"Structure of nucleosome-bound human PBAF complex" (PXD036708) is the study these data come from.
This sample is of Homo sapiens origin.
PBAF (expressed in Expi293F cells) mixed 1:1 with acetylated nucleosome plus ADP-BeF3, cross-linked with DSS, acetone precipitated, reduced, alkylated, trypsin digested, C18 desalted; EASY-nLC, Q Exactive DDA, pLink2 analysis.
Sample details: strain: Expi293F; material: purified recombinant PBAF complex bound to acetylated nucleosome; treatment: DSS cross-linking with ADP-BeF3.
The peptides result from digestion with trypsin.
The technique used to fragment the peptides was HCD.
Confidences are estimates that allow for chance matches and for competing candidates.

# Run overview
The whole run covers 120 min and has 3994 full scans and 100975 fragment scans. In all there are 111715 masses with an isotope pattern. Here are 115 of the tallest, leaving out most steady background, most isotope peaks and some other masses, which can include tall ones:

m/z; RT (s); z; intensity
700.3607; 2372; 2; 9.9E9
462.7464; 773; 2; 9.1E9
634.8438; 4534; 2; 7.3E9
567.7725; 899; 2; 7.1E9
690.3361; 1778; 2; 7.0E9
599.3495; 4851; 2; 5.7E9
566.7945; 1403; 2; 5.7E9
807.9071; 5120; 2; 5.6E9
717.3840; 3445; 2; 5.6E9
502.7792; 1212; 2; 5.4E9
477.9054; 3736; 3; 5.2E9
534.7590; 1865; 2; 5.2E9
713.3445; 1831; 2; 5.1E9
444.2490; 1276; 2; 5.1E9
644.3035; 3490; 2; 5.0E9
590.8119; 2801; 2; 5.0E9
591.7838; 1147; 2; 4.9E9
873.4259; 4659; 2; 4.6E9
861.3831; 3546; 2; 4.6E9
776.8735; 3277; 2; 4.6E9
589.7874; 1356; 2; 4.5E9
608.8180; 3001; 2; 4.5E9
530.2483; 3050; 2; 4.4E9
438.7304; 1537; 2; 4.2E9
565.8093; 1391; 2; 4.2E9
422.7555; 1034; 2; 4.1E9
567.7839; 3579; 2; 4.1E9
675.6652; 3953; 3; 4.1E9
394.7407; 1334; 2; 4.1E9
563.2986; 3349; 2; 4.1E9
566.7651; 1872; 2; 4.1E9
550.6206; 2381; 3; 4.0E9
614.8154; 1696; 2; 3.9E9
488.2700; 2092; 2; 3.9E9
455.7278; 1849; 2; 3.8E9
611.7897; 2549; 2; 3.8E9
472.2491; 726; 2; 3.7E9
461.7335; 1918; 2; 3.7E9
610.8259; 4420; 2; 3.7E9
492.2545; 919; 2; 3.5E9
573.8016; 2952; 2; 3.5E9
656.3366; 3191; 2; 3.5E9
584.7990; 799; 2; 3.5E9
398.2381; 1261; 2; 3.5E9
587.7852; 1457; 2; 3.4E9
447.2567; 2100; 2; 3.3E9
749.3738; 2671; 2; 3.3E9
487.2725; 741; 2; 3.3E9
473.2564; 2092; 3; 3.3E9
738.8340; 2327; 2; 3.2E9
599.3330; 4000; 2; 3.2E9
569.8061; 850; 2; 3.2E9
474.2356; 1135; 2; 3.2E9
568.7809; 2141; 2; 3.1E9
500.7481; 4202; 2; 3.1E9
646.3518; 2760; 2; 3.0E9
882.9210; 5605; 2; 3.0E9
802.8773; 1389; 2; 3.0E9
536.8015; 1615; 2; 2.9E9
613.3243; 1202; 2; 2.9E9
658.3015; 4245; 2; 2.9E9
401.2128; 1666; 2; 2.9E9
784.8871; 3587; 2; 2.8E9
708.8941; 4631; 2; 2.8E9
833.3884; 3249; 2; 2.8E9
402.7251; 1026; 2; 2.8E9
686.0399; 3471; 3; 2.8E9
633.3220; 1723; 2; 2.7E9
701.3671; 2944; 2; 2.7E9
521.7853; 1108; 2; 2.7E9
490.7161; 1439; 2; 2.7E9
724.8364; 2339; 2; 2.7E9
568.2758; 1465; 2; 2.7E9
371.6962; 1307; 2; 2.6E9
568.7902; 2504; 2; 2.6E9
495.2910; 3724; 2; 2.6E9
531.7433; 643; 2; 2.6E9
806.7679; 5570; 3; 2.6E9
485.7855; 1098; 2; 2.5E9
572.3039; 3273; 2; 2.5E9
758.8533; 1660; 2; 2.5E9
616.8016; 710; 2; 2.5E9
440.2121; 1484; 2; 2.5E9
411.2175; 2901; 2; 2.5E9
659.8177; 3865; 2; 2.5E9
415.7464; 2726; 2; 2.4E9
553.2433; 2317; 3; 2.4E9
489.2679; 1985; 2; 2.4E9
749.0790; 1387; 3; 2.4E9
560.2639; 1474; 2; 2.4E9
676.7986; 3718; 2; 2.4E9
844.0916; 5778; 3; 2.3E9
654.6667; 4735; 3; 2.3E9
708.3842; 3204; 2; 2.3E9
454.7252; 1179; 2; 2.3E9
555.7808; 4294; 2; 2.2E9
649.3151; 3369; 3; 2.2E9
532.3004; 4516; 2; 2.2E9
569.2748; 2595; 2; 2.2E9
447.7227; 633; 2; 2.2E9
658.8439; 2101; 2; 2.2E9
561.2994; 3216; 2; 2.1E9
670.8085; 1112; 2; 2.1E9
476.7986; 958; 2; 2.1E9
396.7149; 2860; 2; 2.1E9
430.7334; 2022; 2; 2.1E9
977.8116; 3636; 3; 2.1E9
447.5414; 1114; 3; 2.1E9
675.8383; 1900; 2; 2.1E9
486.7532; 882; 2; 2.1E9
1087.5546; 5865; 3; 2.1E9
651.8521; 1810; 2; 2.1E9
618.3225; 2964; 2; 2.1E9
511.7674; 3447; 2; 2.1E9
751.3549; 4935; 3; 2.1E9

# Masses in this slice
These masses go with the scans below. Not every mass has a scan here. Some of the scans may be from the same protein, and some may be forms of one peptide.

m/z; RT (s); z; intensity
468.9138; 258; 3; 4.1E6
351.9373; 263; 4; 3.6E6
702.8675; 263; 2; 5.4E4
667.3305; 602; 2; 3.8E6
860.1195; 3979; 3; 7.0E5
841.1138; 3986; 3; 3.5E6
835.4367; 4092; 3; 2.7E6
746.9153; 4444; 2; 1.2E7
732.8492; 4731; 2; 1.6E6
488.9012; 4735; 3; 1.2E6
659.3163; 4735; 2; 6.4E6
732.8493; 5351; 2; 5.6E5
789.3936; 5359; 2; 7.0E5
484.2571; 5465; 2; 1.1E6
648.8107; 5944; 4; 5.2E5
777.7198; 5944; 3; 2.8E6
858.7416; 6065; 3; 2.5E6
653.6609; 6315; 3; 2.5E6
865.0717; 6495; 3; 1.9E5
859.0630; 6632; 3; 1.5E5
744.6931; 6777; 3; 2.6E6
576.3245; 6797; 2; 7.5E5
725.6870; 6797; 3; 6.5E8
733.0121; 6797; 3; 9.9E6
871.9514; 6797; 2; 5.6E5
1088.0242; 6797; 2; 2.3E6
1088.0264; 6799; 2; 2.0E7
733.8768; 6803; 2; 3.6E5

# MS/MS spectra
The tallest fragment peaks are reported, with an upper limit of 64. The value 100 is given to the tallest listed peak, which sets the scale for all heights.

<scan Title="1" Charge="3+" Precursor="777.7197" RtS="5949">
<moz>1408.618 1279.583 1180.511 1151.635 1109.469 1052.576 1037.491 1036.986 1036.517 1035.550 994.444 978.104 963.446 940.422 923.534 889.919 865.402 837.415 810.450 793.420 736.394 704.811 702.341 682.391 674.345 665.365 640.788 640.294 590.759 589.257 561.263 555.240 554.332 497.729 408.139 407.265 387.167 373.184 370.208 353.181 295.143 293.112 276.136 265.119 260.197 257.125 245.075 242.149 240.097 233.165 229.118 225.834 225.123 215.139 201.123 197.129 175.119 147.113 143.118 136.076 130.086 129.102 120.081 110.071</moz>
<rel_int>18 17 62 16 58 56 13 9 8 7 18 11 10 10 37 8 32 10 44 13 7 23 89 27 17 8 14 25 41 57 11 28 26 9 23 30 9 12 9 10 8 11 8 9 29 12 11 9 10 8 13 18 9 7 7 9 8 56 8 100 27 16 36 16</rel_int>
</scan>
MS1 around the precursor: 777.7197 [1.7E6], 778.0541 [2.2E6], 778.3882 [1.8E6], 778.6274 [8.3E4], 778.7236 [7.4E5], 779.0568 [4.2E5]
Peak identities:
m/z 136.08: Y immonium
m/z 702.34: b6
m/z 1180.51: b10
m/z 1109.47: b9
m/z 589.26: b5
m/z 147.11: y1
m/z 1052.58: y8
m/z 810.45: y6
m/z 590.76: b10(2+)
m/z 923.53: y7
m/z 120.08: F immonium
m/z 865.40: b7
m/z 407.27: y3
m/z 260.20: y2
m/z 555.24: b9(2+)
m/z 130.09: y1-NH3
m/z 682.39: y5
m/z 554.33: y4
m/z 640.29: b11(2+)
m/z 408.14: int. YED
m/z 704.81: b12(2+)
m/z 1408.62: b12
m/z 994.44: b8
m/z 674.35: a6
m/z 1279.58: b11
m/z 1151.64: y9
m/z 129.10: y1-H2O
m/z 229.12: int. VE
m/z 793.42: y6-NH3
m/z 373.18: b3
m/z 257.13: int. QQ
m/z 293.11: int. YE
m/z 561.26: a5
m/z 245.08: int. ED
m/z 837.42: a7
m/z 265.12: int. YE-CO
m/z 242.15: int. LQ
m/z 497.73: b8(2+)
m/z 370.21: int. LQQ
m/z 295.14: int. FF
m/z 665.37: y5-NH3
m/z 276.14: int. QF
m/z 201.12: int. VE-CO
m/z 1035.55: y8-NH3
Peptide: RTDSEIYEDAVELQQFFIK
Est. probability: 0.99
Alternative assignments: none in contention

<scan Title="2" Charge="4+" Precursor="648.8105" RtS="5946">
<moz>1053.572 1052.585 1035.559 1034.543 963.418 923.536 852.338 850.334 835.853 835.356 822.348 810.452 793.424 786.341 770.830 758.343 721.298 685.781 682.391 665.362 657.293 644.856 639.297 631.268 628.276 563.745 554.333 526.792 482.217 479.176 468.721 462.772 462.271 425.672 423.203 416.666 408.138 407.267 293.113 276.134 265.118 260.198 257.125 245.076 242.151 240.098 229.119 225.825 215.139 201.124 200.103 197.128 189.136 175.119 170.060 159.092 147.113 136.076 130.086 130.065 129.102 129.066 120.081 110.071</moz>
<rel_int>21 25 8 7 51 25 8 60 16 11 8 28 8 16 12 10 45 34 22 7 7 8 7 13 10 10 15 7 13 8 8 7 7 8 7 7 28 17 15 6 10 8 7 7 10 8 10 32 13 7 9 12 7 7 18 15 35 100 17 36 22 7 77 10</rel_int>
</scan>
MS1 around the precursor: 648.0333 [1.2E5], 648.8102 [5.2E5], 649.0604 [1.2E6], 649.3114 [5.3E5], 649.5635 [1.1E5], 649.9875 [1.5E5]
Against scan 1, the neutral mass is about 261.08 Da heavier. The two peak together, so the shorter may have broken off the longer in the ion source. The peaks in common include that scan's y1, y2, y3, y4, y5, y6, y7 and y8. Moved by the same mass, divided by the ion's charge: that scan's b5 to 850.33 (b7 here), b6 to 963.42 (b8 here), b8(2+) to 628.28 (b10(2+) here), b9(2+) to 685.78 (b11(2+) here), b11(2+) to 770.83 (b13(2+) here).
Peak identities:
m/z 136.08: Y immonium
m/z 120.08: F immonium
m/z 850.33: b7
m/z 963.42: b8
m/z 721.30: b6
m/z 147.11: y1
m/z 685.78: b11(2+)
m/z 810.45: y6
m/z 408.14: int. YED
m/z 923.54: y7
m/z 1052.59: y8
m/z 129.10: y1-H2O
m/z 682.39: y5
m/z 407.27: y3
m/z 130.09: y1-NH3
m/z 786.34: b7-CH4SO
m/z 835.85: b14(2+)+i
m/z 554.33: y4
m/z 293.11: int. YE
m/z 482.22: b8(2+)
m/z 770.83: b13(2+)
m/z 835.36: b14(2+)
m/z 229.12: int. VE
m/z 265.12: int. YE-CO
m/z 563.75: b9(2+)
m/z 242.15: int. LQ
m/z 628.28: b10(2+)
m/z 260.20: y2
m/z 425.67: b7(2+)
m/z 793.42: y6-NH3
m/z 1035.56: y8-NH3
m/z 479.18: int. YEDA
m/z 257.13: int. QQ
m/z 201.12: int. VE-CO
m/z 423.20: int. QFF
m/z 416.67: b7-H2O(2+)
m/z 665.36: y5-NH3
m/z 245.08: int. ED
m/z 462.77: y7(2+)+i
m/z 526.79: y8(2+)
m/z 657.29: b6-CH4SO
m/z 462.27: y7(2+)
m/z 276.13: int. QF
Peptide: M(+15.99)NRTDSEIYEDAVELQQFFIK
Est. probability: 0.99
Alternative assignments: none in contention

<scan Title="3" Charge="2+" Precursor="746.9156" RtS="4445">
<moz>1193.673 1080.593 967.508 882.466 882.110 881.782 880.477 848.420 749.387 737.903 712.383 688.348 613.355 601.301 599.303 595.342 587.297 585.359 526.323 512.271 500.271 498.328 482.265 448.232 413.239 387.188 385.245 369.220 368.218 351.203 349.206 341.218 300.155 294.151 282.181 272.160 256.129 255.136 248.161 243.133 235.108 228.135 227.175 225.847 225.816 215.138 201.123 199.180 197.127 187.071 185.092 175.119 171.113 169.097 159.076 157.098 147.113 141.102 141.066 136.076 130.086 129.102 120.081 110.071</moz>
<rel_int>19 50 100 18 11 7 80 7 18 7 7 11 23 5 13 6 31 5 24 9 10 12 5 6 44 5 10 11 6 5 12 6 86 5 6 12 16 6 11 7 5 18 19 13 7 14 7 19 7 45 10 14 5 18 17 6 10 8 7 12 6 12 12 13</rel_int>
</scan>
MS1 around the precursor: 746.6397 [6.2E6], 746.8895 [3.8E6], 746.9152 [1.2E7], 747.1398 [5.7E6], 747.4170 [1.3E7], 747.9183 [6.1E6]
Peak identities:
m/z 967.51: y9
m/z 300.16: b3
m/z 880.48: y8
m/z 1080.59: y10
m/z 187.07: b2
m/z 413.24: b4
m/z 526.32: b5
m/z 613.36: b6
m/z 199.18: int. IL-CO
m/z 227.18: int. IL
m/z 1193.67: y11
m/z 169.10: int. PA
m/z 159.08: a2
m/z 256.13: int. SPA
m/z 215.14: int. EI-CO
m/z 599.30: y5
m/z 498.33: a5
m/z 136.08: Y immonium
m/z 272.16: a3
m/z 129.10: y1-H2O
m/z 349.21: y3
m/z 248.16: y2
m/z 185.09: int. SP
m/z 385.25: a4
m/z 147.11: y1
m/z 512.27: y4
m/z 141.10: int. PA-CO
m/z 243.13: int. EI
m/z 712.38: y6
m/z 201.12: int. LS
m/z 282.18: int. PAL
m/z 130.09: y1-NH3
m/z 157.10: int. SP-CO
m/z 595.34: b6-H2O
m/z 585.36: a6
Peptide: GEILLSPALSYTTK
Est. probability: 0.99
Alternative assignments: none in contention

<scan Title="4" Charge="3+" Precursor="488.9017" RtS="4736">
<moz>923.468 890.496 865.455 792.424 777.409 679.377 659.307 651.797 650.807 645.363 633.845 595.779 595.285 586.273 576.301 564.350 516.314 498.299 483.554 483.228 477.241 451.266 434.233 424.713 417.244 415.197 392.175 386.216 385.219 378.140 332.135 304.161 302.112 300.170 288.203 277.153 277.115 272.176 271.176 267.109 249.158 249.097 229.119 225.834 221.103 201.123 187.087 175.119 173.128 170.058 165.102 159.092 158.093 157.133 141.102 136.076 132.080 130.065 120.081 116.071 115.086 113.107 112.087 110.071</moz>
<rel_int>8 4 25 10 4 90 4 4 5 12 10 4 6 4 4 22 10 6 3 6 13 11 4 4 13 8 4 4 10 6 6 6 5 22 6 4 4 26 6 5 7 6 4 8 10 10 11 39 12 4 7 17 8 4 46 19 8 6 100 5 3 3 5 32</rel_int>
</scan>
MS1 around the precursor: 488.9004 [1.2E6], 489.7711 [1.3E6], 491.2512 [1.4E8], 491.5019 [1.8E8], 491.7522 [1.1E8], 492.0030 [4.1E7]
Peak identities:
m/z 120.08: F immonium
m/z 175.12: y1
m/z 110.07: H immonium
m/z 417.24: y3
m/z 516.31: y4
m/z 792.42: y6
m/z 923.47: y7
m/z 158.09: y1-NH3
m/z 483.23: prec-NH3(3+)
m/z 304.16: y2
m/z 498.30: y4-H2O
m/z 595.29: y9(2+)
m/z 112.09: R-NH3 immonium
m/z 650.81: y10-NH3(2+)
Peptide: FQEHMFEVLER
Est. probability: 0.99
Alternative assignments: none in contention

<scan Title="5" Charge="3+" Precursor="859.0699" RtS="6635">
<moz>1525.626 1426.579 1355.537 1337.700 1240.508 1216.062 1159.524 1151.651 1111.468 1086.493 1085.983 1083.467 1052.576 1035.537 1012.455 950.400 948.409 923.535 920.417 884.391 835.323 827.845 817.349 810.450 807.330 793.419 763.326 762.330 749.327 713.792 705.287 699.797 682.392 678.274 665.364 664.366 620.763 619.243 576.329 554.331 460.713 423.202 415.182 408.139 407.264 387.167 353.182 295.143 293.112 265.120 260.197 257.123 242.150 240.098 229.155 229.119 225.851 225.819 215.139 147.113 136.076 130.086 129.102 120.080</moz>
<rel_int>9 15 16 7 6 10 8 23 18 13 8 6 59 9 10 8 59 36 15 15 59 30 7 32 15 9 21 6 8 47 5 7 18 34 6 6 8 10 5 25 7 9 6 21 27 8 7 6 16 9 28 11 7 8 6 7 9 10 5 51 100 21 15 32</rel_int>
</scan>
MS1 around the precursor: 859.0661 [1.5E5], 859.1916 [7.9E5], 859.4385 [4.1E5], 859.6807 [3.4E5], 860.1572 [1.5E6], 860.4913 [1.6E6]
Compared with scan 2, the neutral mass is about 17.03 Da lighter. The peaks in common include that scan's y1, y2, y3, y4, y5, y6, y7 and y8.
Peak identities:
m/z 136.08: Y immonium
m/z 1052.58: y8
m/z 147.11: y1
m/z 923.54: y7
m/z 810.45: y6
m/z 120.08: F immonium
m/z 260.20: y2
m/z 407.26: y3
m/z 554.33: y4
m/z 1151.65: y9
m/z 408.14: int. YED
m/z 130.09: y1-NH3
m/z 682.39: y5
m/z 293.11: int. YE
m/z 129.10: y1-H2O
m/z 257.12: int. QQ
m/z 793.42: y6-NH3
m/z 423.20: int. QFF
m/z 265.12: int. YE-CO
m/z 242.15: int. LQ
m/z 1337.70: y11
m/z 229.12: int. VE
m/z 295.14: int. FF
m/z 415.18: int. EDAV
m/z 665.36: y5-NH3
m/z 576.33: y9(2+)
Peptide: M(+15.99)N(-17.03)RTDSEIYEDAVELQQFFIK
Est. probability: 0.65
Alternative assignments: none in contention

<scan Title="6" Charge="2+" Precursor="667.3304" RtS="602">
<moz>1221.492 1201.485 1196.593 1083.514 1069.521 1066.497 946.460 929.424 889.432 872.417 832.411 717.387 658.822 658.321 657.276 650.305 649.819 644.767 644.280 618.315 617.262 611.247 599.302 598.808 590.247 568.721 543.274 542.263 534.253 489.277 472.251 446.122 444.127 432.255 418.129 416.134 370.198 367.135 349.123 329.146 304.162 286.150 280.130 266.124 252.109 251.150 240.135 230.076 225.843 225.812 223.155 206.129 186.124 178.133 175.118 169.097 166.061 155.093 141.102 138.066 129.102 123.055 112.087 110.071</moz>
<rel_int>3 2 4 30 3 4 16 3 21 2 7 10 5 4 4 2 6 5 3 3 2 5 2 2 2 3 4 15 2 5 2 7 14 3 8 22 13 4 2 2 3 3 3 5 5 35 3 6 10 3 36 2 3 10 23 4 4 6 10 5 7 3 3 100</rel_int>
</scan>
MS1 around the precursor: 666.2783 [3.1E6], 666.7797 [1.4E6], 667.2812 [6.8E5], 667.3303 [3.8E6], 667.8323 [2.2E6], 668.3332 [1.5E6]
Peak identities:
m/z 110.07: H immonium
m/z 223.16: a2
m/z 251.15: b2
m/z 1083.51: y8
m/z 175.12: y1
m/z 946.46: y7
m/z 542.26: y8(2+)
m/z 370.20: b3-H2O
m/z 717.39: y5
m/z 832.41: y6
m/z 230.08: int. ND
m/z 658.82: prec-NH3(2+)
m/z 489.28: y3
m/z 252.11: int. HN
m/z 658.32: prec-H2O(2+)
m/z 1196.59: y9
m/z 367.14: int. HND
m/z 543.27: int. VEK(+57.02)E
m/z 1066.50: y8-NH3
m/z 618.32: y4
m/z 304.16: y2
m/z 286.15: y2-H2O
m/z 929.42: y7-NH3
m/z 112.09: R-NH3 immonium
m/z 598.81: y9(2+)
m/z 329.15: int. NDV
m/z 472.25: y3-NH3
Peptide: HLHNDVEK(+57.02)ER
Est. probability: 0.75
Alternative assignments: none in contention

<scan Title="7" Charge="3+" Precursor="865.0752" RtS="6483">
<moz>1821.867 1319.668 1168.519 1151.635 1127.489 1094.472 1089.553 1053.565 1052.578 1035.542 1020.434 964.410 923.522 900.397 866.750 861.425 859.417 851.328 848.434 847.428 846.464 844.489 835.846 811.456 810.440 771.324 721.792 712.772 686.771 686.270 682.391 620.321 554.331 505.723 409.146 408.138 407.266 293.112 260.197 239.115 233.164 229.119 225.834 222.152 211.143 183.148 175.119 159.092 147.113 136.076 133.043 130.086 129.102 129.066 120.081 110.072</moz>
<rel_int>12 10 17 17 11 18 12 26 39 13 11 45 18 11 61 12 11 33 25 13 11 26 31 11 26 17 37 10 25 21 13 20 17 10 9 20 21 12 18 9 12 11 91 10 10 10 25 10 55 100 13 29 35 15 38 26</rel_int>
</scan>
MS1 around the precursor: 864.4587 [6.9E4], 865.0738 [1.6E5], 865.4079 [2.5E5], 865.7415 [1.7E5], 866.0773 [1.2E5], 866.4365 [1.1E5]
Compared with scan 2, this peptide measures about 0.99 Da heavier. Shared peaks include that scan's y1, y2, y3, y4, y5, y6, y7 and y8. Shifted by that mass, divided by the ion's charge: that scan's b7 to 851.33, b8 to 964.41, b11(2+) to 686.27, b13(2+) to 771.32, b14(2+) to 835.85.
Peak identities:
m/z 136.08: Y immonium
m/z 147.11: y1
m/z 964.41: b8
m/z 1052.58: y8
m/z 120.08: F immonium
m/z 721.79: b12(2+)
m/z 129.10: y1-H2O
m/z 851.33: b7
m/z 835.85: b14(2+)
m/z 130.09: y1-NH3
m/z 810.44: y6
m/z 686.77: b11(2+)+i
m/z 407.27: y3
m/z 686.27: b11(2+)
m/z 408.14: int. YED
m/z 923.52: y7
m/z 260.20: y2
m/z 1151.64: y9
m/z 771.32: b13(2+)
m/z 554.33: y4
m/z 1035.54: y8-NH3
m/z 682.39: y5
m/z 293.11: int. YE
m/z 229.12: int. VE
m/z 1020.43: b17(2+)
Peptide: M(+15.99)N(+0.98)RTDSEIYEDAVELQQFFIK
Est. probability: 0.90
Alternative assignments: none in contention

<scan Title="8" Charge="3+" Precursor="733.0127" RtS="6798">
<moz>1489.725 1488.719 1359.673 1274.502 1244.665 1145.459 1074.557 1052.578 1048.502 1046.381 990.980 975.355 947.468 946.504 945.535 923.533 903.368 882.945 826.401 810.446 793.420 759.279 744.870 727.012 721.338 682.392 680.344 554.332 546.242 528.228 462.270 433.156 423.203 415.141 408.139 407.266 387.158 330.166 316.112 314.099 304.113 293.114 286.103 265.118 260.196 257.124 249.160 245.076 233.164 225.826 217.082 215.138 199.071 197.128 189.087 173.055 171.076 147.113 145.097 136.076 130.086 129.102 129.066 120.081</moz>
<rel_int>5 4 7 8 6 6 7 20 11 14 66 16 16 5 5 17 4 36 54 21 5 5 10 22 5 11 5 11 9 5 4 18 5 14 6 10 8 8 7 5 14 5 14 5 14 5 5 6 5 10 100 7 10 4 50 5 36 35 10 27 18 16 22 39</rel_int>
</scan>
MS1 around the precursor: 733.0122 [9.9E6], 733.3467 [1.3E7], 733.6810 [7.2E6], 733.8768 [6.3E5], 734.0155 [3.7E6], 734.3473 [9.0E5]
Relative to scan 1, the neutral mass is about 134.12 Da lighter. Recurring here: that scan's y1, y2, y3, y4, y5, y6, y7 and y8. Moved by the same mass: scan 1's b9 to 975.36 (b8 here), b10 to 1046.38 (b9 here), b11 to 1145.46 (b10 here), b12 to 1274.50 (b11 here).
Peak identities:
m/z 217.08: b2
m/z 990.98: y16(2+)
m/z 826.40: y13(2+)
m/z 189.09: a2
m/z 120.08: F immonium
m/z 882.95: y14(2+)
m/z 147.11: y1
m/z 136.08: Y immonium
m/z 727.01: prec-H2O(3+)
m/z 810.45: y6
m/z 1052.58: y8
m/z 130.09: y1-NH3
m/z 433.16: b4
m/z 923.53: y7
m/z 975.36: b8
m/z 947.47: y15(2+)
m/z 129.10: y1-H2O
m/z 415.14: b4-H2O
m/z 304.11: b3
m/z 1046.38: b9
m/z 286.10: b3-H2O
m/z 260.20: y2
m/z 1048.50: y17(2+)
m/z 682.39: y5
m/z 554.33: y4
m/z 407.27: y3
m/z 744.87: y12(2+)
m/z 199.07: b2-H2O
m/z 546.24: b5
m/z 330.17: int. SEI
m/z 1274.50: b11
m/z 1145.46: b10
m/z 680.34: y11(2+)
m/z 793.42: y6-NH3
m/z 265.12: int. YE-CO
m/z 293.11: int. YE
m/z 257.12: int. QQ
m/z 528.23: b5-H2O
m/z 1489.73: y12+i
m/z 423.20: int. QFF
m/z 1488.72: y12
m/z 462.27: y7(2+)
Peptide: TDSEIYEDAVELQQFFIK + a sodium ion in place of a proton (+21.982 Da) (site open)
Est. probability: 0.90
Alternative assignments: none in contention

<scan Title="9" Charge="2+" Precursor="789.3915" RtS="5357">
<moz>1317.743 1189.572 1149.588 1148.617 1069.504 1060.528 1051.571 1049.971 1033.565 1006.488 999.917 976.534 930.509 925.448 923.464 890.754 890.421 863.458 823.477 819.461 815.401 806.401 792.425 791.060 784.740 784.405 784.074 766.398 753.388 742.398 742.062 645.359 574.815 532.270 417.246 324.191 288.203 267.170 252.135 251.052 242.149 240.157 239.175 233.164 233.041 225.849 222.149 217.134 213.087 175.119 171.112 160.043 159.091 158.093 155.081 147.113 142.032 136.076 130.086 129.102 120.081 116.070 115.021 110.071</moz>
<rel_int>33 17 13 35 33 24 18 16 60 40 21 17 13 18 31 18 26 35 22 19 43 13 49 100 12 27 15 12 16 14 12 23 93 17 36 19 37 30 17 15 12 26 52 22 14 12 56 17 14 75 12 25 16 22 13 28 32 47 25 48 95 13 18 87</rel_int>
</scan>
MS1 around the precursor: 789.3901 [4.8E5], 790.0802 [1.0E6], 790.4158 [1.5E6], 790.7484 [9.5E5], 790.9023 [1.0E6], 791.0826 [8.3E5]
Against scan 4, this peptide measures about 113.09 Da heavier. The peaks in common include scan 4's y1, y3, y6 and y7.
Peak identities:
m/z 120.08: F immonium
m/z 110.07: H immonium
m/z 175.12: y1
m/z 792.43: y6
m/z 417.25: y3
m/z 923.46: y7
m/z 1060.53: y8
m/z 645.36: y5
m/z 158.09: y1-NH3
m/z 233.16: a2
m/z 1189.57: y9
Peptide: LFQEHMFEVLER
Est. probability: 0.99
Alternative assignments: none in contention

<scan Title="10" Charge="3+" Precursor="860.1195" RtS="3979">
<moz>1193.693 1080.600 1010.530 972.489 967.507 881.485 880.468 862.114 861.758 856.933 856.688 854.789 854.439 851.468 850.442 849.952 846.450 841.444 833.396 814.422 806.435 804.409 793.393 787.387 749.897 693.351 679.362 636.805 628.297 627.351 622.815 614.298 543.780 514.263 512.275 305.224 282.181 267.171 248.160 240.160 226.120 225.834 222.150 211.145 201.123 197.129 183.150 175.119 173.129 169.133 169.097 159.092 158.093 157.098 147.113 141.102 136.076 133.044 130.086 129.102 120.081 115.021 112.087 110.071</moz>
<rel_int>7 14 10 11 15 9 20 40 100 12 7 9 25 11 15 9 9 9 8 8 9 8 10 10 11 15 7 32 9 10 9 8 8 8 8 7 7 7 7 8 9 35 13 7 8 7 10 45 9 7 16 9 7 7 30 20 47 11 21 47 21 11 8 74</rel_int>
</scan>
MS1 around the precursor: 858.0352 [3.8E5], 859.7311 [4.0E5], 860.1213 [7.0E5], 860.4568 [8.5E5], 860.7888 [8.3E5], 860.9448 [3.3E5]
Compared with scan 3, the neutral mass is about 1085.52 Da heavier. Recurring here: that scan's y1, y2, y4, y8, y9, y10 and y11.
Peak identities:
m/z 129.10: y1-H2O
m/z 136.08: Y immonium
m/z 636.81: b10(2+)
m/z 147.11: y1
m/z 854.44: prec-NH3(3+)
m/z 130.09: y1-NH3
m/z 880.47: y8
m/z 967.51: y9
m/z 693.35: b11(2+)
m/z 1080.60: y10
m/z 133.04: C(cam) immonium
m/z 749.90: b12(2+)
m/z 972.49: b7
m/z 787.39: b6
m/z 627.35: b5
m/z 849.95: b14(2+)
m/z 806.44: b13(2+)
m/z 628.30: b10-NH3(2+)
m/z 841.44: b14-NH3(2+)
m/z 514.26: b4
m/z 543.78: b8(2+)
m/z 112.09: R-NH3 immonium
m/z 512.28: y4
m/z 248.16: y2
m/z 1193.69: y11
m/z 282.18: int. PAL
Peptide: IRDELC(+57.02)K(+57.02)NGEILLSPALSYTTK
Est. probability: 0.85
Alternative assignments: IRDELC(+57.02)KNGE(+57.02)ILLSPALSYTTK [0.05]

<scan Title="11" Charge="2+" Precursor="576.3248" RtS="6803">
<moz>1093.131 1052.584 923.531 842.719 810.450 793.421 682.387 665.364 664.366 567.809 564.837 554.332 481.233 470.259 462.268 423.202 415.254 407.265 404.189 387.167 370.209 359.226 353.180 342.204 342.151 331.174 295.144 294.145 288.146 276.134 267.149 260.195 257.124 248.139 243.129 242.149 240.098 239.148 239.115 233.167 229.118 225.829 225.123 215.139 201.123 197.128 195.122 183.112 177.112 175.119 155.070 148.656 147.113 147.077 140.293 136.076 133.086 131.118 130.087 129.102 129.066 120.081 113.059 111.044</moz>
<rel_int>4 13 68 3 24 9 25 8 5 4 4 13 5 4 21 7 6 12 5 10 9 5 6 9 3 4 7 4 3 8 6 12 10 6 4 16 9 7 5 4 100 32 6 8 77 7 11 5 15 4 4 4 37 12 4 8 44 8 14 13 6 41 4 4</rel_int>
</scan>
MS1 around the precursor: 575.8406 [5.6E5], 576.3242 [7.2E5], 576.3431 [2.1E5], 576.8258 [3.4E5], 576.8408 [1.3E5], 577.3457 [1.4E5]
Relative to scan 1, the neutral mass is about 1179.50 Da lighter. Shared peaks include scan 1's y1, y2, y3, y4, y5, y6, y7 and y8. Shifted by that mass: that scan's b12 to 229.12 (b2 here).
Peak identities:
m/z 229.12: b2
m/z 201.12: a2
m/z 923.53: y7
m/z 120.08: F immonium
m/z 147.11: y1
m/z 682.39: y5
m/z 810.45: y6
m/z 462.27: y7(2+)
m/z 242.15: int. LQ
m/z 130.09: y1-NH3
m/z 129.10: y1-H2O
m/z 1052.58: y8
m/z 554.33: y4
m/z 407.27: y3
m/z 260.20: y2
m/z 257.12: int. QQ
m/z 342.20: b3
m/z 793.42: y6-NH3
m/z 370.21: int. LQQ
m/z 276.13: int. QF
m/z 665.36: y5-NH3
m/z 423.20: int. QFF
m/z 295.14: int. FF
m/z 248.14: int. QF-CO
m/z 267.15: int. FF-CO
m/z 404.19: int. QQF
m/z 470.26: b4
m/z 567.81: prec-NH3(2+)
Peptide: VELQQFFIK
Est. probability: 0.99
Alternative assignments: none in contention

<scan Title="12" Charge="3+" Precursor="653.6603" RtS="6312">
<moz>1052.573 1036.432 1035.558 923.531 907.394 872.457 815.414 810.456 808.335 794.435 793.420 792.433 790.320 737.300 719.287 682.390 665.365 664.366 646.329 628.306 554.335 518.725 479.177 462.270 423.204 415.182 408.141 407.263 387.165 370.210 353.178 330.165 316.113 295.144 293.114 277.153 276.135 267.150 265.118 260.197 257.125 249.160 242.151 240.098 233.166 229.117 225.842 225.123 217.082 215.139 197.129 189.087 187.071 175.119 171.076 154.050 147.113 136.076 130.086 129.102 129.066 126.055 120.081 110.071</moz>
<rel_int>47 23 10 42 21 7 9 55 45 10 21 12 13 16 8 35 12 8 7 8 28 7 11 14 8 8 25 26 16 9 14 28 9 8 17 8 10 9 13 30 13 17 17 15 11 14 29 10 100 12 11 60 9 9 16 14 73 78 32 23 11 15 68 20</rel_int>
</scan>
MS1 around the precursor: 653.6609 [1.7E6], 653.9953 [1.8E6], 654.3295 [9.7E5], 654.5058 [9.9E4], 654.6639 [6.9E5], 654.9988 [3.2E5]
Against scan 1, the neutral mass is about 372.18 Da lighter. Shared peaks include scan 1's y1, y2, y3, y4, y5, y6, y7 and y8. Shifted by that mass: scan 1's b5 to 217.08 (b2 here), b6 to 330.17 (b3 here), b9 to 737.30 (b6 here), b10 to 808.34 (b7 here), b11 to 907.39 (b8 here).
Peak identities:
m/z 217.08: b2
m/z 136.08: Y immonium
m/z 147.11: y1
m/z 120.08: F immonium
m/z 189.09: a2
m/z 810.46: y6
m/z 1052.57: y8
m/z 808.34: b7
m/z 923.53: y7
m/z 682.39: y5
m/z 130.09: y1-NH3
m/z 260.20: y2
m/z 330.17: b3
m/z 554.34: y4
m/z 407.26: y3
m/z 408.14: int. YED
m/z 1036.43: b9
m/z 129.10: y1-H2O
m/z 907.39: b8
m/z 793.42: y6-NH3
m/z 242.15: int. LQ
m/z 293.11: int. YE
m/z 249.16: int. IY-CO
m/z 737.30: b6
m/z 229.12: int. VE
m/z 462.27: y7(2+)
m/z 790.32: b7-H2O
m/z 265.12: int. YE-CO
m/z 257.13: int. QQ
m/z 665.37: y5-NH3
m/z 479.18: int. YEDA
m/z 1035.56: y8-NH3
m/z 276.14: int. QF
m/z 370.21: int. LQQ
m/z 815.41: y13(2+)
m/z 267.15: int. FF-CO
m/z 316.11: int. EDA
m/z 187.07: int. DA
m/z 277.15: int. IY
m/z 415.18: int. EDAV
m/z 719.29: b6-H2O
m/z 423.20: int. QFF
m/z 295.14: int. FF
Peptide: SEIYEDAVELQQFFIK
Est. probability: 0.99
Alternative assignments: none in contention

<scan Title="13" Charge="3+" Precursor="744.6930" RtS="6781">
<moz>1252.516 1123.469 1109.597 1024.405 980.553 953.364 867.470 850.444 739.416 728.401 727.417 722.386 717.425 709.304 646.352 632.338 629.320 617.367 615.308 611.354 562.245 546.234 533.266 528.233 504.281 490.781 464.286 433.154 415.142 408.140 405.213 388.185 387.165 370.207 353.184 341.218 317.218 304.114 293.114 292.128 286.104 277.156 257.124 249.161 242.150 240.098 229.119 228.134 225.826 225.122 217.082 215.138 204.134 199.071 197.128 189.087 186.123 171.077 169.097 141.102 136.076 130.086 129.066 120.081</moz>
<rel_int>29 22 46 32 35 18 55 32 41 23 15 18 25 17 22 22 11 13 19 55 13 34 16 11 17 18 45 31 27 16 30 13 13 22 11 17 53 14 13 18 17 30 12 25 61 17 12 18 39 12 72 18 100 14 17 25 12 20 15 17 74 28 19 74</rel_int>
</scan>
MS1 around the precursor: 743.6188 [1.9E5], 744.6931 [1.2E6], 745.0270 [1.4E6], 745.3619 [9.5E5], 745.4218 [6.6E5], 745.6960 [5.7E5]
Peak identities: nothing assigned
Peptide: no confident match

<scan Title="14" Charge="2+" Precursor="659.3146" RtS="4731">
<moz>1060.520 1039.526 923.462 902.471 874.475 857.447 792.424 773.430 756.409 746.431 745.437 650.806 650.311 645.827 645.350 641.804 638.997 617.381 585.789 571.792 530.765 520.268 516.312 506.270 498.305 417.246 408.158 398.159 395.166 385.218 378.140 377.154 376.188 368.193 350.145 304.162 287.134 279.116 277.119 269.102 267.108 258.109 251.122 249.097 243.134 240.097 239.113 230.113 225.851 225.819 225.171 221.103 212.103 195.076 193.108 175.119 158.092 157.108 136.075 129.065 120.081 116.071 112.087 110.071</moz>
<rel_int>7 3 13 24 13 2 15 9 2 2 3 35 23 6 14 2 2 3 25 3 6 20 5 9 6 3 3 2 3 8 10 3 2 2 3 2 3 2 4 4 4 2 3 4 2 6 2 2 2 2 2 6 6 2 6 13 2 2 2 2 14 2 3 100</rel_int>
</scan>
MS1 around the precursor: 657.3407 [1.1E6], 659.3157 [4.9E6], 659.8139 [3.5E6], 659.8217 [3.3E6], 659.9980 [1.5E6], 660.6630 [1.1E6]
Relative to scan 4, the neutral mass is about 147.07 Da lighter. The two peak together, so the shorter may have broken off the longer in the ion source. Shared peaks include that scan's y1, y2, y3, y4, y6 and y7.
Peak identities:
m/z 110.07: H immonium
m/z 650.81: prec-NH3(2+)
m/z 650.31: prec-H2O(2+)
m/z 792.42: y6
m/z 645.35: y5
m/z 120.08: F immonium
m/z 923.46: y7
m/z 175.12: y1
m/z 378.14: b3-NH3
m/z 1060.52: y8
m/z 240.10: b2-H2O
m/z 498.31: y4-H2O
m/z 530.77: y8(2+)
m/z 516.31: y4
m/z 277.12: int. FE
m/z 267.11: int. EH
m/z 249.10: int. EH-H2O
m/z 377.15: b3-H2O
m/z 395.17: b3
m/z 112.09: R-NH3 immonium
m/z 251.12: int. MF-CO
m/z 408.16: int. MFE
m/z 417.25: y3
m/z 287.13: y2-NH3
m/z 279.12: int. MF
m/z 158.09: y1-NH3
m/z 258.11: b2
m/z 376.19: int. FEV
m/z 239.11: int. EH-CO
m/z 157.11: y1-H2O
m/z 304.16: y2
m/z 243.13: int. LE
m/z 230.11: a2
Peptide: QEHMFEVLER
Est. probability: 0.99
Alternative assignments: none in contention

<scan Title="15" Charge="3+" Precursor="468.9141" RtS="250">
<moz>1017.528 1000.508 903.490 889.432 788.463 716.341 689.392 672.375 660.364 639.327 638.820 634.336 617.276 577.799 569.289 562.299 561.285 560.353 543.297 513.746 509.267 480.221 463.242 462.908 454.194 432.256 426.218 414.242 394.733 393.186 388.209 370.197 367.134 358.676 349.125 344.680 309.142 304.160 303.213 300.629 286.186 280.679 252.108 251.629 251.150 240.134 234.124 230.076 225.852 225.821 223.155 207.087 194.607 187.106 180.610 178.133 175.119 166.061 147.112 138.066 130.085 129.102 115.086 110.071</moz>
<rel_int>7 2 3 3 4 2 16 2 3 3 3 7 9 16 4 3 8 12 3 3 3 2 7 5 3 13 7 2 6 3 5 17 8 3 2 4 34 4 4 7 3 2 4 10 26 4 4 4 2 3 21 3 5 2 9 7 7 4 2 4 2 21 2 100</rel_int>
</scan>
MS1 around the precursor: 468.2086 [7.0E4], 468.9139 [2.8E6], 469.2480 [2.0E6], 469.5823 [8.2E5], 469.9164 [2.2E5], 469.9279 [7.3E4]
Peak identities:
m/z 110.07: H immonium
m/z 309.14: b5(2+)
m/z 251.15: b2
m/z 223.16: a2
m/z 129.10: y1-H2O
m/z 370.20: b3-H2O
m/z 689.39: y5
m/z 577.80: y9(2+)
m/z 432.26: y3
m/z 560.35: y4
m/z 251.63: b4(2+)
m/z 617.28: b5
m/z 367.13: int. HND
m/z 1017.53: y8
m/z 634.34: y10(2+)
m/z 300.63: b5-NH3(2+)
m/z 463.24: prec-NH3(3+)
m/z 394.73: y6(2+)
m/z 194.61: b3(2+)
m/z 462.91: prec-H2O(3+)
m/z 388.21: b3
m/z 303.21: y2
m/z 788.46: y6
m/z 230.08: int. ND
m/z 252.11: int. HN
m/z 569.29: y9-NH3(2+)
m/z 903.49: y7
m/z 286.19: y2-NH3
m/z 358.68: b6(2+)
m/z 509.27: y8(2+)
m/z 1000.51: y8-NH3
m/z 480.22: int. LHND
m/z 280.68: y4(2+)
m/z 130.09: y1-NH3
m/z 672.38: y5-NH3
m/z 716.34: b6
m/z 414.24: y3-H2O
m/z 147.11: y1
Peptide: HLHNDVEKERK
Est. probability: 0.99
Alternative assignments: none in contention

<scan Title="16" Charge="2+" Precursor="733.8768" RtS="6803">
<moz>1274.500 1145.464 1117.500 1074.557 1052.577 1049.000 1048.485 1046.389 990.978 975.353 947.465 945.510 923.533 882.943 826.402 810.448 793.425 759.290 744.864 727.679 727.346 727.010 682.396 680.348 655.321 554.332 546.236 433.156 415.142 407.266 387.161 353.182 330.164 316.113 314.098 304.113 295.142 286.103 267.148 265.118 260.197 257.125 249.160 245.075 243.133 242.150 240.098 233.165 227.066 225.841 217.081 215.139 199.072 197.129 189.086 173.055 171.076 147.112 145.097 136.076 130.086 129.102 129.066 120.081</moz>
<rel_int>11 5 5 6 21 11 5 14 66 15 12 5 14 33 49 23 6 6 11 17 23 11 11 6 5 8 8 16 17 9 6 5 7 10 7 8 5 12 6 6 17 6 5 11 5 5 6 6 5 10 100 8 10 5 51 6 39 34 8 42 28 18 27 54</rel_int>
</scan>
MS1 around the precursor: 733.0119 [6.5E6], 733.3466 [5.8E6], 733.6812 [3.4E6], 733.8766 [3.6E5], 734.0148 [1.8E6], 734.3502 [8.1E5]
Compared with scan 11, the neutral mass is about 315.10 Da heavier. Recurring here: that scan's y1, y2, y3, y4, y5, y6, y7 and y8.
Peak identities:
m/z 217.08: a2
m/z 120.08: F immonium
m/z 147.11: y1
m/z 130.09: y1-NH3
m/z 810.45: y6
m/z 1052.58: y8
m/z 129.10: y1-H2O
m/z 260.20: y2
m/z 923.53: y7
m/z 245.08: b2
m/z 682.40: y5
m/z 316.11: b3
m/z 407.27: y3
m/z 554.33: y4
m/z 793.43: y6-NH3
m/z 227.07: b2-H2O
Peptide: EDAVELQQFFIK
Est. probability: 0.99
Alternative assignments: none in contention

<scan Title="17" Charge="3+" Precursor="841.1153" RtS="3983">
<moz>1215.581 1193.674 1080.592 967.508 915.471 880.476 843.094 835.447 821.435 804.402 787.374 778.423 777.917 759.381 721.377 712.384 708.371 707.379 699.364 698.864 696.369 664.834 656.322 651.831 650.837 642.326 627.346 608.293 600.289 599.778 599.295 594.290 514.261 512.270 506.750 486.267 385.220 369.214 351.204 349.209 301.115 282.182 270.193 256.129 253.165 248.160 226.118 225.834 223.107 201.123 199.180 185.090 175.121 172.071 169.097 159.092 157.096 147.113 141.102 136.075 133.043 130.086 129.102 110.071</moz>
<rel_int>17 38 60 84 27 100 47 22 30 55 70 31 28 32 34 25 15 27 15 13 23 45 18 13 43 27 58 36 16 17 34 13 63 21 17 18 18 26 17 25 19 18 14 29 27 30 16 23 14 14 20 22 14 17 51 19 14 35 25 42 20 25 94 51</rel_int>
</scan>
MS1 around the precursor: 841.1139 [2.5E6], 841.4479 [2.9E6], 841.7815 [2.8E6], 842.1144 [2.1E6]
Compared with scan 10, the neutral mass is about 57.01 Da lighter. Recurring here: that scan's b6, y1, y2, y4, y8, y9, y10 and y11. Shifted by that mass, divided by the ion's charge: scan 10's b7 to 915.47, b10(2+) to 608.29, b11(2+) to 664.83, b12(2+) to 721.38, b13(2+) to 777.92.
Peak identities:
m/z 880.48: y8
m/z 129.10: y1-H2O
m/z 967.51: y9
m/z 787.37: b6
m/z 514.26: b4
m/z 1080.59: y10
m/z 627.35: b5
m/z 169.10: int. PA
m/z 664.83: b11(2+)
m/z 136.08: Y immonium
m/z 1193.67: y11
m/z 608.29: b10(2+)
m/z 147.11: y1
m/z 721.38: b12(2+)
m/z 759.38: a6
m/z 778.42: b13(2+)+i
m/z 248.16: y2
m/z 821.44: b14(2+)
m/z 256.13: int. SPA
m/z 777.92: b13(2+)
m/z 915.47: b7
m/z 253.17: b2-NH3
m/z 369.21: int. LSPA
m/z 712.38: y6
m/z 130.09: y1-NH3
m/z 349.21: y3
m/z 141.10: int. PA-CO
m/z 835.45: prec-NH3(3+)
m/z 185.09: int. SP
m/z 512.27: y4
m/z 133.04: C(cam) immonium
m/z 301.12: int. NGE
m/z 282.18: int. PAL
m/z 486.27: a4
m/z 385.22: b3
m/z 656.32: b11-NH3(2+)
m/z 172.07: int. NG
m/z 1215.58: b10
m/z 506.75: b8-NH3(2+)
m/z 599.78: b10-NH3(2+)
m/z 157.10: int. SP-CO
m/z 201.12: int. LS
m/z 270.19: b2
Peptide: IRDELC(+57.02)KNGEILLSPALSYTTK
Est. probability: 0.99
Alternative assignments: none in contention

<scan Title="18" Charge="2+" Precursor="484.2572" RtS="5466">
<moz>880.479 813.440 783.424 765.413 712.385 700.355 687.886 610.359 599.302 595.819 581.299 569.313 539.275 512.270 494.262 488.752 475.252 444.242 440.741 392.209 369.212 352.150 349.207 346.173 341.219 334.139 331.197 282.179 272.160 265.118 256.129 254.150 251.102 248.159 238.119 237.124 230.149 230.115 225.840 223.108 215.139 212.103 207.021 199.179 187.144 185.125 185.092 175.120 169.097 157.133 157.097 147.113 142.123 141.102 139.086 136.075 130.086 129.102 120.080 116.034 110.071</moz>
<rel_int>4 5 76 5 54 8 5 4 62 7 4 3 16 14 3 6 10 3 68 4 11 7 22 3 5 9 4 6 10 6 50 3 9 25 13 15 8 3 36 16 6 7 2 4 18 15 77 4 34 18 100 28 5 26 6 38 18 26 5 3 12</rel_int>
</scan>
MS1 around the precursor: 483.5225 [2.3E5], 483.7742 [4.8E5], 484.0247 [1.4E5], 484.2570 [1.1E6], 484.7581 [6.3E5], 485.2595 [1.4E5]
Compared with scan 3, the neutral mass is about 525.32 Da lighter. Recurring here: that scan's y1, y2, y3, y4, y5, y6 and y8.
Peak identities:
m/z 157.10: a2
m/z 185.09: b2
m/z 783.42: y7
m/z 440.74: y8(2+)
m/z 599.30: y5
m/z 712.39: y6
m/z 256.13: b3
m/z 136.08: Y immonium
m/z 169.10: int. PA
m/z 147.11: y1
m/z 141.10: int. PA-CO
m/z 129.10: y1-H2O
m/z 248.16: y2
m/z 349.21: y3
m/z 130.09: y1-NH3
m/z 223.11: int. SY-CO
m/z 237.12: int. YT-CO
m/z 512.27: y4
m/z 238.12: b3-H2O
m/z 369.21: b4
m/z 475.25: prec-H2O(2+)
m/z 272.16: int. ALS
m/z 251.10: int. SY
m/z 334.14: int. SYT-H2O
m/z 230.15: y2-H2O
m/z 352.15: int. SYT
m/z 282.18: int. PAL
m/z 265.12: int. YT
m/z 341.22: a4
m/z 765.41: y7-H2O
m/z 331.20: y3-H2O
m/z 880.48: y8
m/z 254.15: int. ALS-H2O
m/z 494.26: y4-H2O
Peptide: SPALSYTTK
Est. probability: 0.99
Alternative assignments: none in contention

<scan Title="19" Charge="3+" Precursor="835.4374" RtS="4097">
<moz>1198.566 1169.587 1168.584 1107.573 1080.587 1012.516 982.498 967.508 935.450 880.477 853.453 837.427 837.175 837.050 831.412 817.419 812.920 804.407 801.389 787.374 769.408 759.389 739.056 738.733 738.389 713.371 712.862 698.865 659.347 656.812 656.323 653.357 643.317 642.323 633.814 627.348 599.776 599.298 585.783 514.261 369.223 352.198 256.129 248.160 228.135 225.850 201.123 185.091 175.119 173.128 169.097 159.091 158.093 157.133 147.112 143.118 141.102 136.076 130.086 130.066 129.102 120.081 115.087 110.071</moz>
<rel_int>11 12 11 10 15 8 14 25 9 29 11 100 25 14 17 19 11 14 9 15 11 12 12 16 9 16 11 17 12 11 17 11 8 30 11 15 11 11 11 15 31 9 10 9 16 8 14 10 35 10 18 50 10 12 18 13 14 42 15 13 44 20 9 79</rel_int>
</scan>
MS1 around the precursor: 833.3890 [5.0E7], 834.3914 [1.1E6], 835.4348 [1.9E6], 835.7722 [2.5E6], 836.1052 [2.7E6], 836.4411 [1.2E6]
Relative to scan 17, the neutral mass is about 17.03 Da lighter. The peaks in common include that scan's b4, b5, b6, y1, y2, y8, y9 and y10. Shifted by that mass, divided by the ion's charge: that scan's b10 to 1198.57, b10(2+) to 599.78, b11(2+) to 656.32, b12(2+) to 712.86, b13(2+) to 769.41.
Peak identities:
m/z 129.10: y1-H2O
m/z 136.08: Y immonium
m/z 880.48: y8
m/z 967.51: y9
m/z 147.11: y1
m/z 656.32: b11(2+)
m/z 1080.59: y10
m/z 787.37: b6
m/z 627.35: b5
m/z 130.09: y1-NH3
m/z 514.26: b4
m/z 804.41: b14-NH3(2+)
m/z 712.86: b12(2+)
m/z 599.78: b10(2+)
m/z 599.30: y5
m/z 812.92: b14(2+)
m/z 1198.57: b10
m/z 769.41: b13(2+)
m/z 256.13: int. SPA
m/z 248.16: y2
Peptide: IRDELC(+57.02)KN(-17.03)GEILLSPALSYTTK
Est. probability: 0.70
Alternative assignments: none in contention

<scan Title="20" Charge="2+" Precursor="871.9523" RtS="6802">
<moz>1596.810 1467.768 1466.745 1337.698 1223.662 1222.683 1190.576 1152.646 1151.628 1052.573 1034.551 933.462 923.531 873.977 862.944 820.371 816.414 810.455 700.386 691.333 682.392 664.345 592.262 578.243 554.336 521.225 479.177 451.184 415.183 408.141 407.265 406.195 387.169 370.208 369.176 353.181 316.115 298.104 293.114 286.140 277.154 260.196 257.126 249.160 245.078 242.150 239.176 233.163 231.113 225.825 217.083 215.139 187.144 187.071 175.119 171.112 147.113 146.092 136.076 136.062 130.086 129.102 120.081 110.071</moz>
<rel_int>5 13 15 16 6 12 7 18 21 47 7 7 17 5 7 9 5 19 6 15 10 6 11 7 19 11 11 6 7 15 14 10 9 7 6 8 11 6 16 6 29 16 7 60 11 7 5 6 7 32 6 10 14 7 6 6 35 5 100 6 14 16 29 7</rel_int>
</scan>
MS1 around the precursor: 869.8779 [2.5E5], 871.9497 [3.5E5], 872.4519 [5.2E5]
Compared with scan 12, the neutral mass is about 216.07 Da lighter. Shared peaks include that scan's y1, y2, y3, y4, y5, y6, y7 and y8. Shifted by that mass: scan 12's b6 to 521.23 (b4 here), b7 to 592.26 (b5 here), b8 to 691.33 (b6 here), b9 to 820.37 (b7 here).
Peak identities:
m/z 136.08: Y immonium
m/z 249.16: a2
m/z 1052.57: y8
m/z 147.11: y1
m/z 120.08: F immonium
m/z 277.15: b2
m/z 1151.63: y9
m/z 554.34: y4
m/z 810.46: y6
m/z 923.53: y7
m/z 1337.70: y11
m/z 129.10: y1-H2O
m/z 293.11: int. YE
m/z 260.20: y2
m/z 1466.75: y12
m/z 408.14: int. YED
m/z 691.33: b6
m/z 130.09: y1-NH3
m/z 407.27: y3
m/z 1222.68: y10
m/z 316.12: int. EDA
m/z 245.08: int. ED
m/z 592.26: b5
m/z 521.23: b4
m/z 479.18: int. YEDA
m/z 406.20: b3
m/z 682.39: y5
m/z 820.37: b7
m/z 1034.55: y8-H2O
m/z 370.21: int. LQQ
m/z 187.07: int. DA
m/z 257.13: int. QQ
m/z 415.18: int. EDAV
m/z 933.46: b8
m/z 242.15: int. LQ
m/z 862.94: prec-H2O(2+)
m/z 286.14: int. DAV
m/z 171.11: int. AV
m/z 217.08: int. ED-CO
m/z 298.10: int. EDA-H2O
m/z 1596.81: b13
Peptide: IYEDAVELQQFFIK
Est. probability: 0.99
Alternative assignments: none in contention

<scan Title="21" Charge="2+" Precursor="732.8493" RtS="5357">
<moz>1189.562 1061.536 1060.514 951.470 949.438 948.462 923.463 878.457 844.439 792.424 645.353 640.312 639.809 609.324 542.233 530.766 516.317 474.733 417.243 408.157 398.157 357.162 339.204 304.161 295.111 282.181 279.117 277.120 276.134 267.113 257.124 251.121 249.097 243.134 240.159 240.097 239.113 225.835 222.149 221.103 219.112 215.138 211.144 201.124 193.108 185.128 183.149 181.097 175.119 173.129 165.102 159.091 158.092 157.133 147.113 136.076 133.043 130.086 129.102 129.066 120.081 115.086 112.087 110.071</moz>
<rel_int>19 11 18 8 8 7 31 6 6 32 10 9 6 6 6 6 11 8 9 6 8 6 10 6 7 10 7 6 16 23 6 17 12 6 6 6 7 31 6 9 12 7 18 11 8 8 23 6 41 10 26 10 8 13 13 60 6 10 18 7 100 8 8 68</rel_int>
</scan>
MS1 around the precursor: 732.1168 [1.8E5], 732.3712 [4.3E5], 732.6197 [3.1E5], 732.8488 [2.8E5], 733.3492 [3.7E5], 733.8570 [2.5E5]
The same neutral mass as scan 4, at another charge, but 10 min later. Shared peaks include that scan's y1, y2, y3, y4, y6 and y7.
Peak identities:
m/z 120.08: F immonium
m/z 110.07: H immonium
m/z 175.12: y1
m/z 792.42: y6
m/z 923.46: y7
m/z 1189.56: y9
m/z 1060.51: y8
m/z 251.12: int. MF-CO
m/z 276.13: b2
m/z 516.32: y4
m/z 645.35: y5
m/z 417.24: y3
m/z 158.09: y1-NH3
m/z 112.09: R-NH3 immonium
m/z 215.14: int. LE-CO
m/z 279.12: int. MF
m/z 243.13: int. LE
m/z 408.16: int. MFE
m/z 542.23: b4
m/z 530.77: y8(2+)
m/z 304.16: y2
Peptide: FQEHMFEVLER
Est. probability: 0.99
Alternative assignments: none in contention

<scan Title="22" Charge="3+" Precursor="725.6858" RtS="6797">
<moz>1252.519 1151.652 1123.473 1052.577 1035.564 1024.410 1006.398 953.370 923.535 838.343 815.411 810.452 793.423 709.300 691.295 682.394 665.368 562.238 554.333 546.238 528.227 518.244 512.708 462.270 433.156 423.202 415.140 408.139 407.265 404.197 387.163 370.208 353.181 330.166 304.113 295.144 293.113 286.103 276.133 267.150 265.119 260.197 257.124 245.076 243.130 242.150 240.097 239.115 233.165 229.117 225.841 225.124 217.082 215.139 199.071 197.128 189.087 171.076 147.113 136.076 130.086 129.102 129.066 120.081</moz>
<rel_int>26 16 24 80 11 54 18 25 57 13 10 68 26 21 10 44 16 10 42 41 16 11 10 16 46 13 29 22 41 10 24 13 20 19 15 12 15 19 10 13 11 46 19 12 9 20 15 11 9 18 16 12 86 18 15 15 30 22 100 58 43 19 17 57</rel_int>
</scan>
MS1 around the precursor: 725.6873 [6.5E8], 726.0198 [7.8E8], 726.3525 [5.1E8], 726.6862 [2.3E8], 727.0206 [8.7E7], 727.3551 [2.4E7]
Compared with scan 8, the neutral mass is about 21.98 Da lighter. Shared peaks include scan 8's y2, y3, y4, y5, y6, y7, y7(2+) and y8. Moved by the same mass, divided by the ion's charge: that scan's b8 to 953.37, b9 to 1024.41, b10 to 1123.47, b11 to 1252.52, y13(2+) to 815.41.
Peak identities:
m/z 147.11: y1
m/z 217.08: b2
m/z 1052.58: y8
m/z 810.45: y6
m/z 136.08: Y immonium
m/z 923.54: y7
m/z 120.08: F immonium
m/z 1024.41: b9
m/z 433.16: b4
m/z 260.20: y2
m/z 682.39: y5
m/z 130.09: y1-NH3
m/z 554.33: y4
m/z 546.24: b5
m/z 407.27: y3
m/z 189.09: a2
m/z 793.42: y6-NH3
m/z 1252.52: b11
m/z 953.37: b8
m/z 1123.47: b10
m/z 408.14: int. YED
m/z 709.30: b6
m/z 242.15: int. LQ
m/z 129.10: y1-H2O
m/z 257.12: int. QQ
m/z 286.10: b3-H2O
m/z 330.17: int. SEI
m/z 1006.40: b9-H2O
m/z 229.12: int. VE
m/z 528.23: b5-H2O
m/z 462.27: y7(2+)
m/z 1151.65: y9
m/z 665.37: y5-NH3
m/z 199.07: b2-H2O
m/z 293.11: int. YE
m/z 304.11: b3
m/z 267.15: int. FF-CO
m/z 370.21: int. LQQ
m/z 838.34: b7
m/z 423.20: int. QFF
m/z 295.14: int. FF
m/z 245.08: int. ED
m/z 518.24: a5
m/z 265.12: int. YE-CO
m/z 691.30: b6-H2O
m/z 276.13: int. QF
m/z 815.41: y13(2+)
Peptide: TDSEIYEDAVELQQFFIK
Est. probability: 0.99
Alternative assignments: none in contention

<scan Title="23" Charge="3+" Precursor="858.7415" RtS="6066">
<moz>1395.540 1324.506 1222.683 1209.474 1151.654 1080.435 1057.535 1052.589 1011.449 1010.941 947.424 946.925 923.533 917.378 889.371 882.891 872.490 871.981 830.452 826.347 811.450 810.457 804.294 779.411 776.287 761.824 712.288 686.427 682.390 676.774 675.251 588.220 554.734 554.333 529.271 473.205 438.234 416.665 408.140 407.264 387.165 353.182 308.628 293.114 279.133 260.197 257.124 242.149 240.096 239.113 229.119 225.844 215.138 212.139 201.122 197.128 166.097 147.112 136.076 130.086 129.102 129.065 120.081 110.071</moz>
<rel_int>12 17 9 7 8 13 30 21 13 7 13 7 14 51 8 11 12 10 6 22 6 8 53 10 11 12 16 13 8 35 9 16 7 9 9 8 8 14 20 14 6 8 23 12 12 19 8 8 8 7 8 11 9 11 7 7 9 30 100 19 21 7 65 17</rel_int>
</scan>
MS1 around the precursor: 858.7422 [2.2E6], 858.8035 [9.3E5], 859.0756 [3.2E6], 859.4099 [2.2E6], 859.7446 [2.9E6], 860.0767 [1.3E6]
Peak identities:
m/z 136.08: Y immonium
m/z 120.08: F immonium
m/z 676.77: b11(2+)
m/z 147.11: y1
m/z 308.63: b5(2+)
m/z 826.35: b14(2+)
m/z 129.10: y1-H2O
m/z 1052.59: y8
m/z 408.14: int. YED
m/z 130.09: y1-NH3
m/z 260.20: y2
m/z 712.29: b12(2+)
m/z 407.26: y3
m/z 923.53: y7
m/z 416.67: b7(2+)
m/z 947.42: b16(2+)+i
m/z 1011.45: b17(2+)+i
m/z 761.82: b13(2+)
m/z 293.11: int. YE
m/z 882.89: b15(2+)
m/z 554.33: y4
m/z 1222.68: y10
m/z 257.12: int. QQ
m/z 242.15: int. LQ
m/z 1151.65: y9
m/z 810.46: y6
m/z 473.21: b8(2+)
m/z 682.39: y5
m/z 229.12: int. VE
m/z 946.93: b16(2+)
m/z 1010.94: b17(2+)
m/z 201.12: int. VE-CO
m/z 554.73: b9(2+)
Peptide: M(+15.99)NRTD(-18.01)SEIYEDAVELQQFFIK
Est. probability: 0.35
Alternative assignments: M(+15.99)NRT(-18.01)DSEIYEDAVELQQFFIK [0.35]; M(+15.99)NRTDS(-18.01)EIYEDAVELQQFFIK [0.10]; M(+15.99)NRTDSE(-18.01)IYEDAVELQQFFIK [0.05]

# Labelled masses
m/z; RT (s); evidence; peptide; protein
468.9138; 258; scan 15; HLHNDVEKERK; PBRM1
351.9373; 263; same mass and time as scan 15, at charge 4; HLHNDVEKERK; PBRM1
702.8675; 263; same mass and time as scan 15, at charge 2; HLHNDVEKERK; PBRM1
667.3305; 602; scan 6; HLHNDVEK(+57.02)ER (uncertain); PBRM1, if the peptide is right
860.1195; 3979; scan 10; IRDELC(+57.02)K(+57.02)NGEILLSPALSYTTK (site uncertain); PBRM1
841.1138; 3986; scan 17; IRDELC(+57.02)KNGEILLSPALSYTTK; PBRM1
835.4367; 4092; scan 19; IRDELC(+57.02)KN(-17.03)GEILLSPALSYTTK (uncertain); PBRM1, if the peptide is right
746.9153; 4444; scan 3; GEILLSPALSYTTK; PBRM1
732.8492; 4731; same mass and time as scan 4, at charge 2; FQEHMFEVLER; PBRM1
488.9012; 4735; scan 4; FQEHMFEVLER; PBRM1
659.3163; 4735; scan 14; QEHMFEVLER; PBRM1
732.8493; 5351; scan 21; FQEHMFEVLER; PBRM1
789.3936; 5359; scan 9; LFQEHMFEVLER; PBRM1
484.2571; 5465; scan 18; SPALSYTTK; PBRM1
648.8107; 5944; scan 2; M(+15.99)NRTDSEIYEDAVELQQFFIK; PBRM1
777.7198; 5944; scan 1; RTDSEIYEDAVELQQFFIK; PBRM1
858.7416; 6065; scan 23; M(+15.99)NRTD(-18.01)SEIYEDAVELQQFFIK (site uncertain); PBRM1
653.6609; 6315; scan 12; SEIYEDAVELQQFFIK; PBRM1
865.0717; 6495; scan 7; M(+15.99)N(+0.98)RTDSEIYEDAVELQQFFIK; PBRM1
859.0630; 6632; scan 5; M(+15.99)N(-17.03)RTDSEIYEDAVELQQFFIK (uncertain); PBRM1, if the peptide is right
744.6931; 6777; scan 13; unlabelled; -
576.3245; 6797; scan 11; VELQQFFIK; PBRM1
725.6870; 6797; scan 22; TDSEIYEDAVELQQFFIK; PBRM1
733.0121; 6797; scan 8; TDSEIYEDAVELQQFFIK and a sodium ion in place of a proton (+21.982 Da), position not fixed by the fragments; PBRM1
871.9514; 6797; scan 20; IYEDAVELQQFFIK; PBRM1
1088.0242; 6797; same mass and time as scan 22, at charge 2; TDSEIYEDAVELQQFFIK; PBRM1
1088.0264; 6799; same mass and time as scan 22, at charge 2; TDSEIYEDAVELQQFFIK; PBRM1
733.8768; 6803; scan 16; EDAVELQQFFIK; PBRM1

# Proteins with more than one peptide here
- Scans 1, 2, 3, 4, 7, 8, 9, 10, 11, 12, 14, 15, 16, 17, 18, 20, 21, 22 and 23: 14 peptides of Protein polybromo-1 (PBRM1, Q86U86). These scans cover residues 839-850 and 854-907 of its 1689 residues. Scans 5, 6 and 19 may belong here too.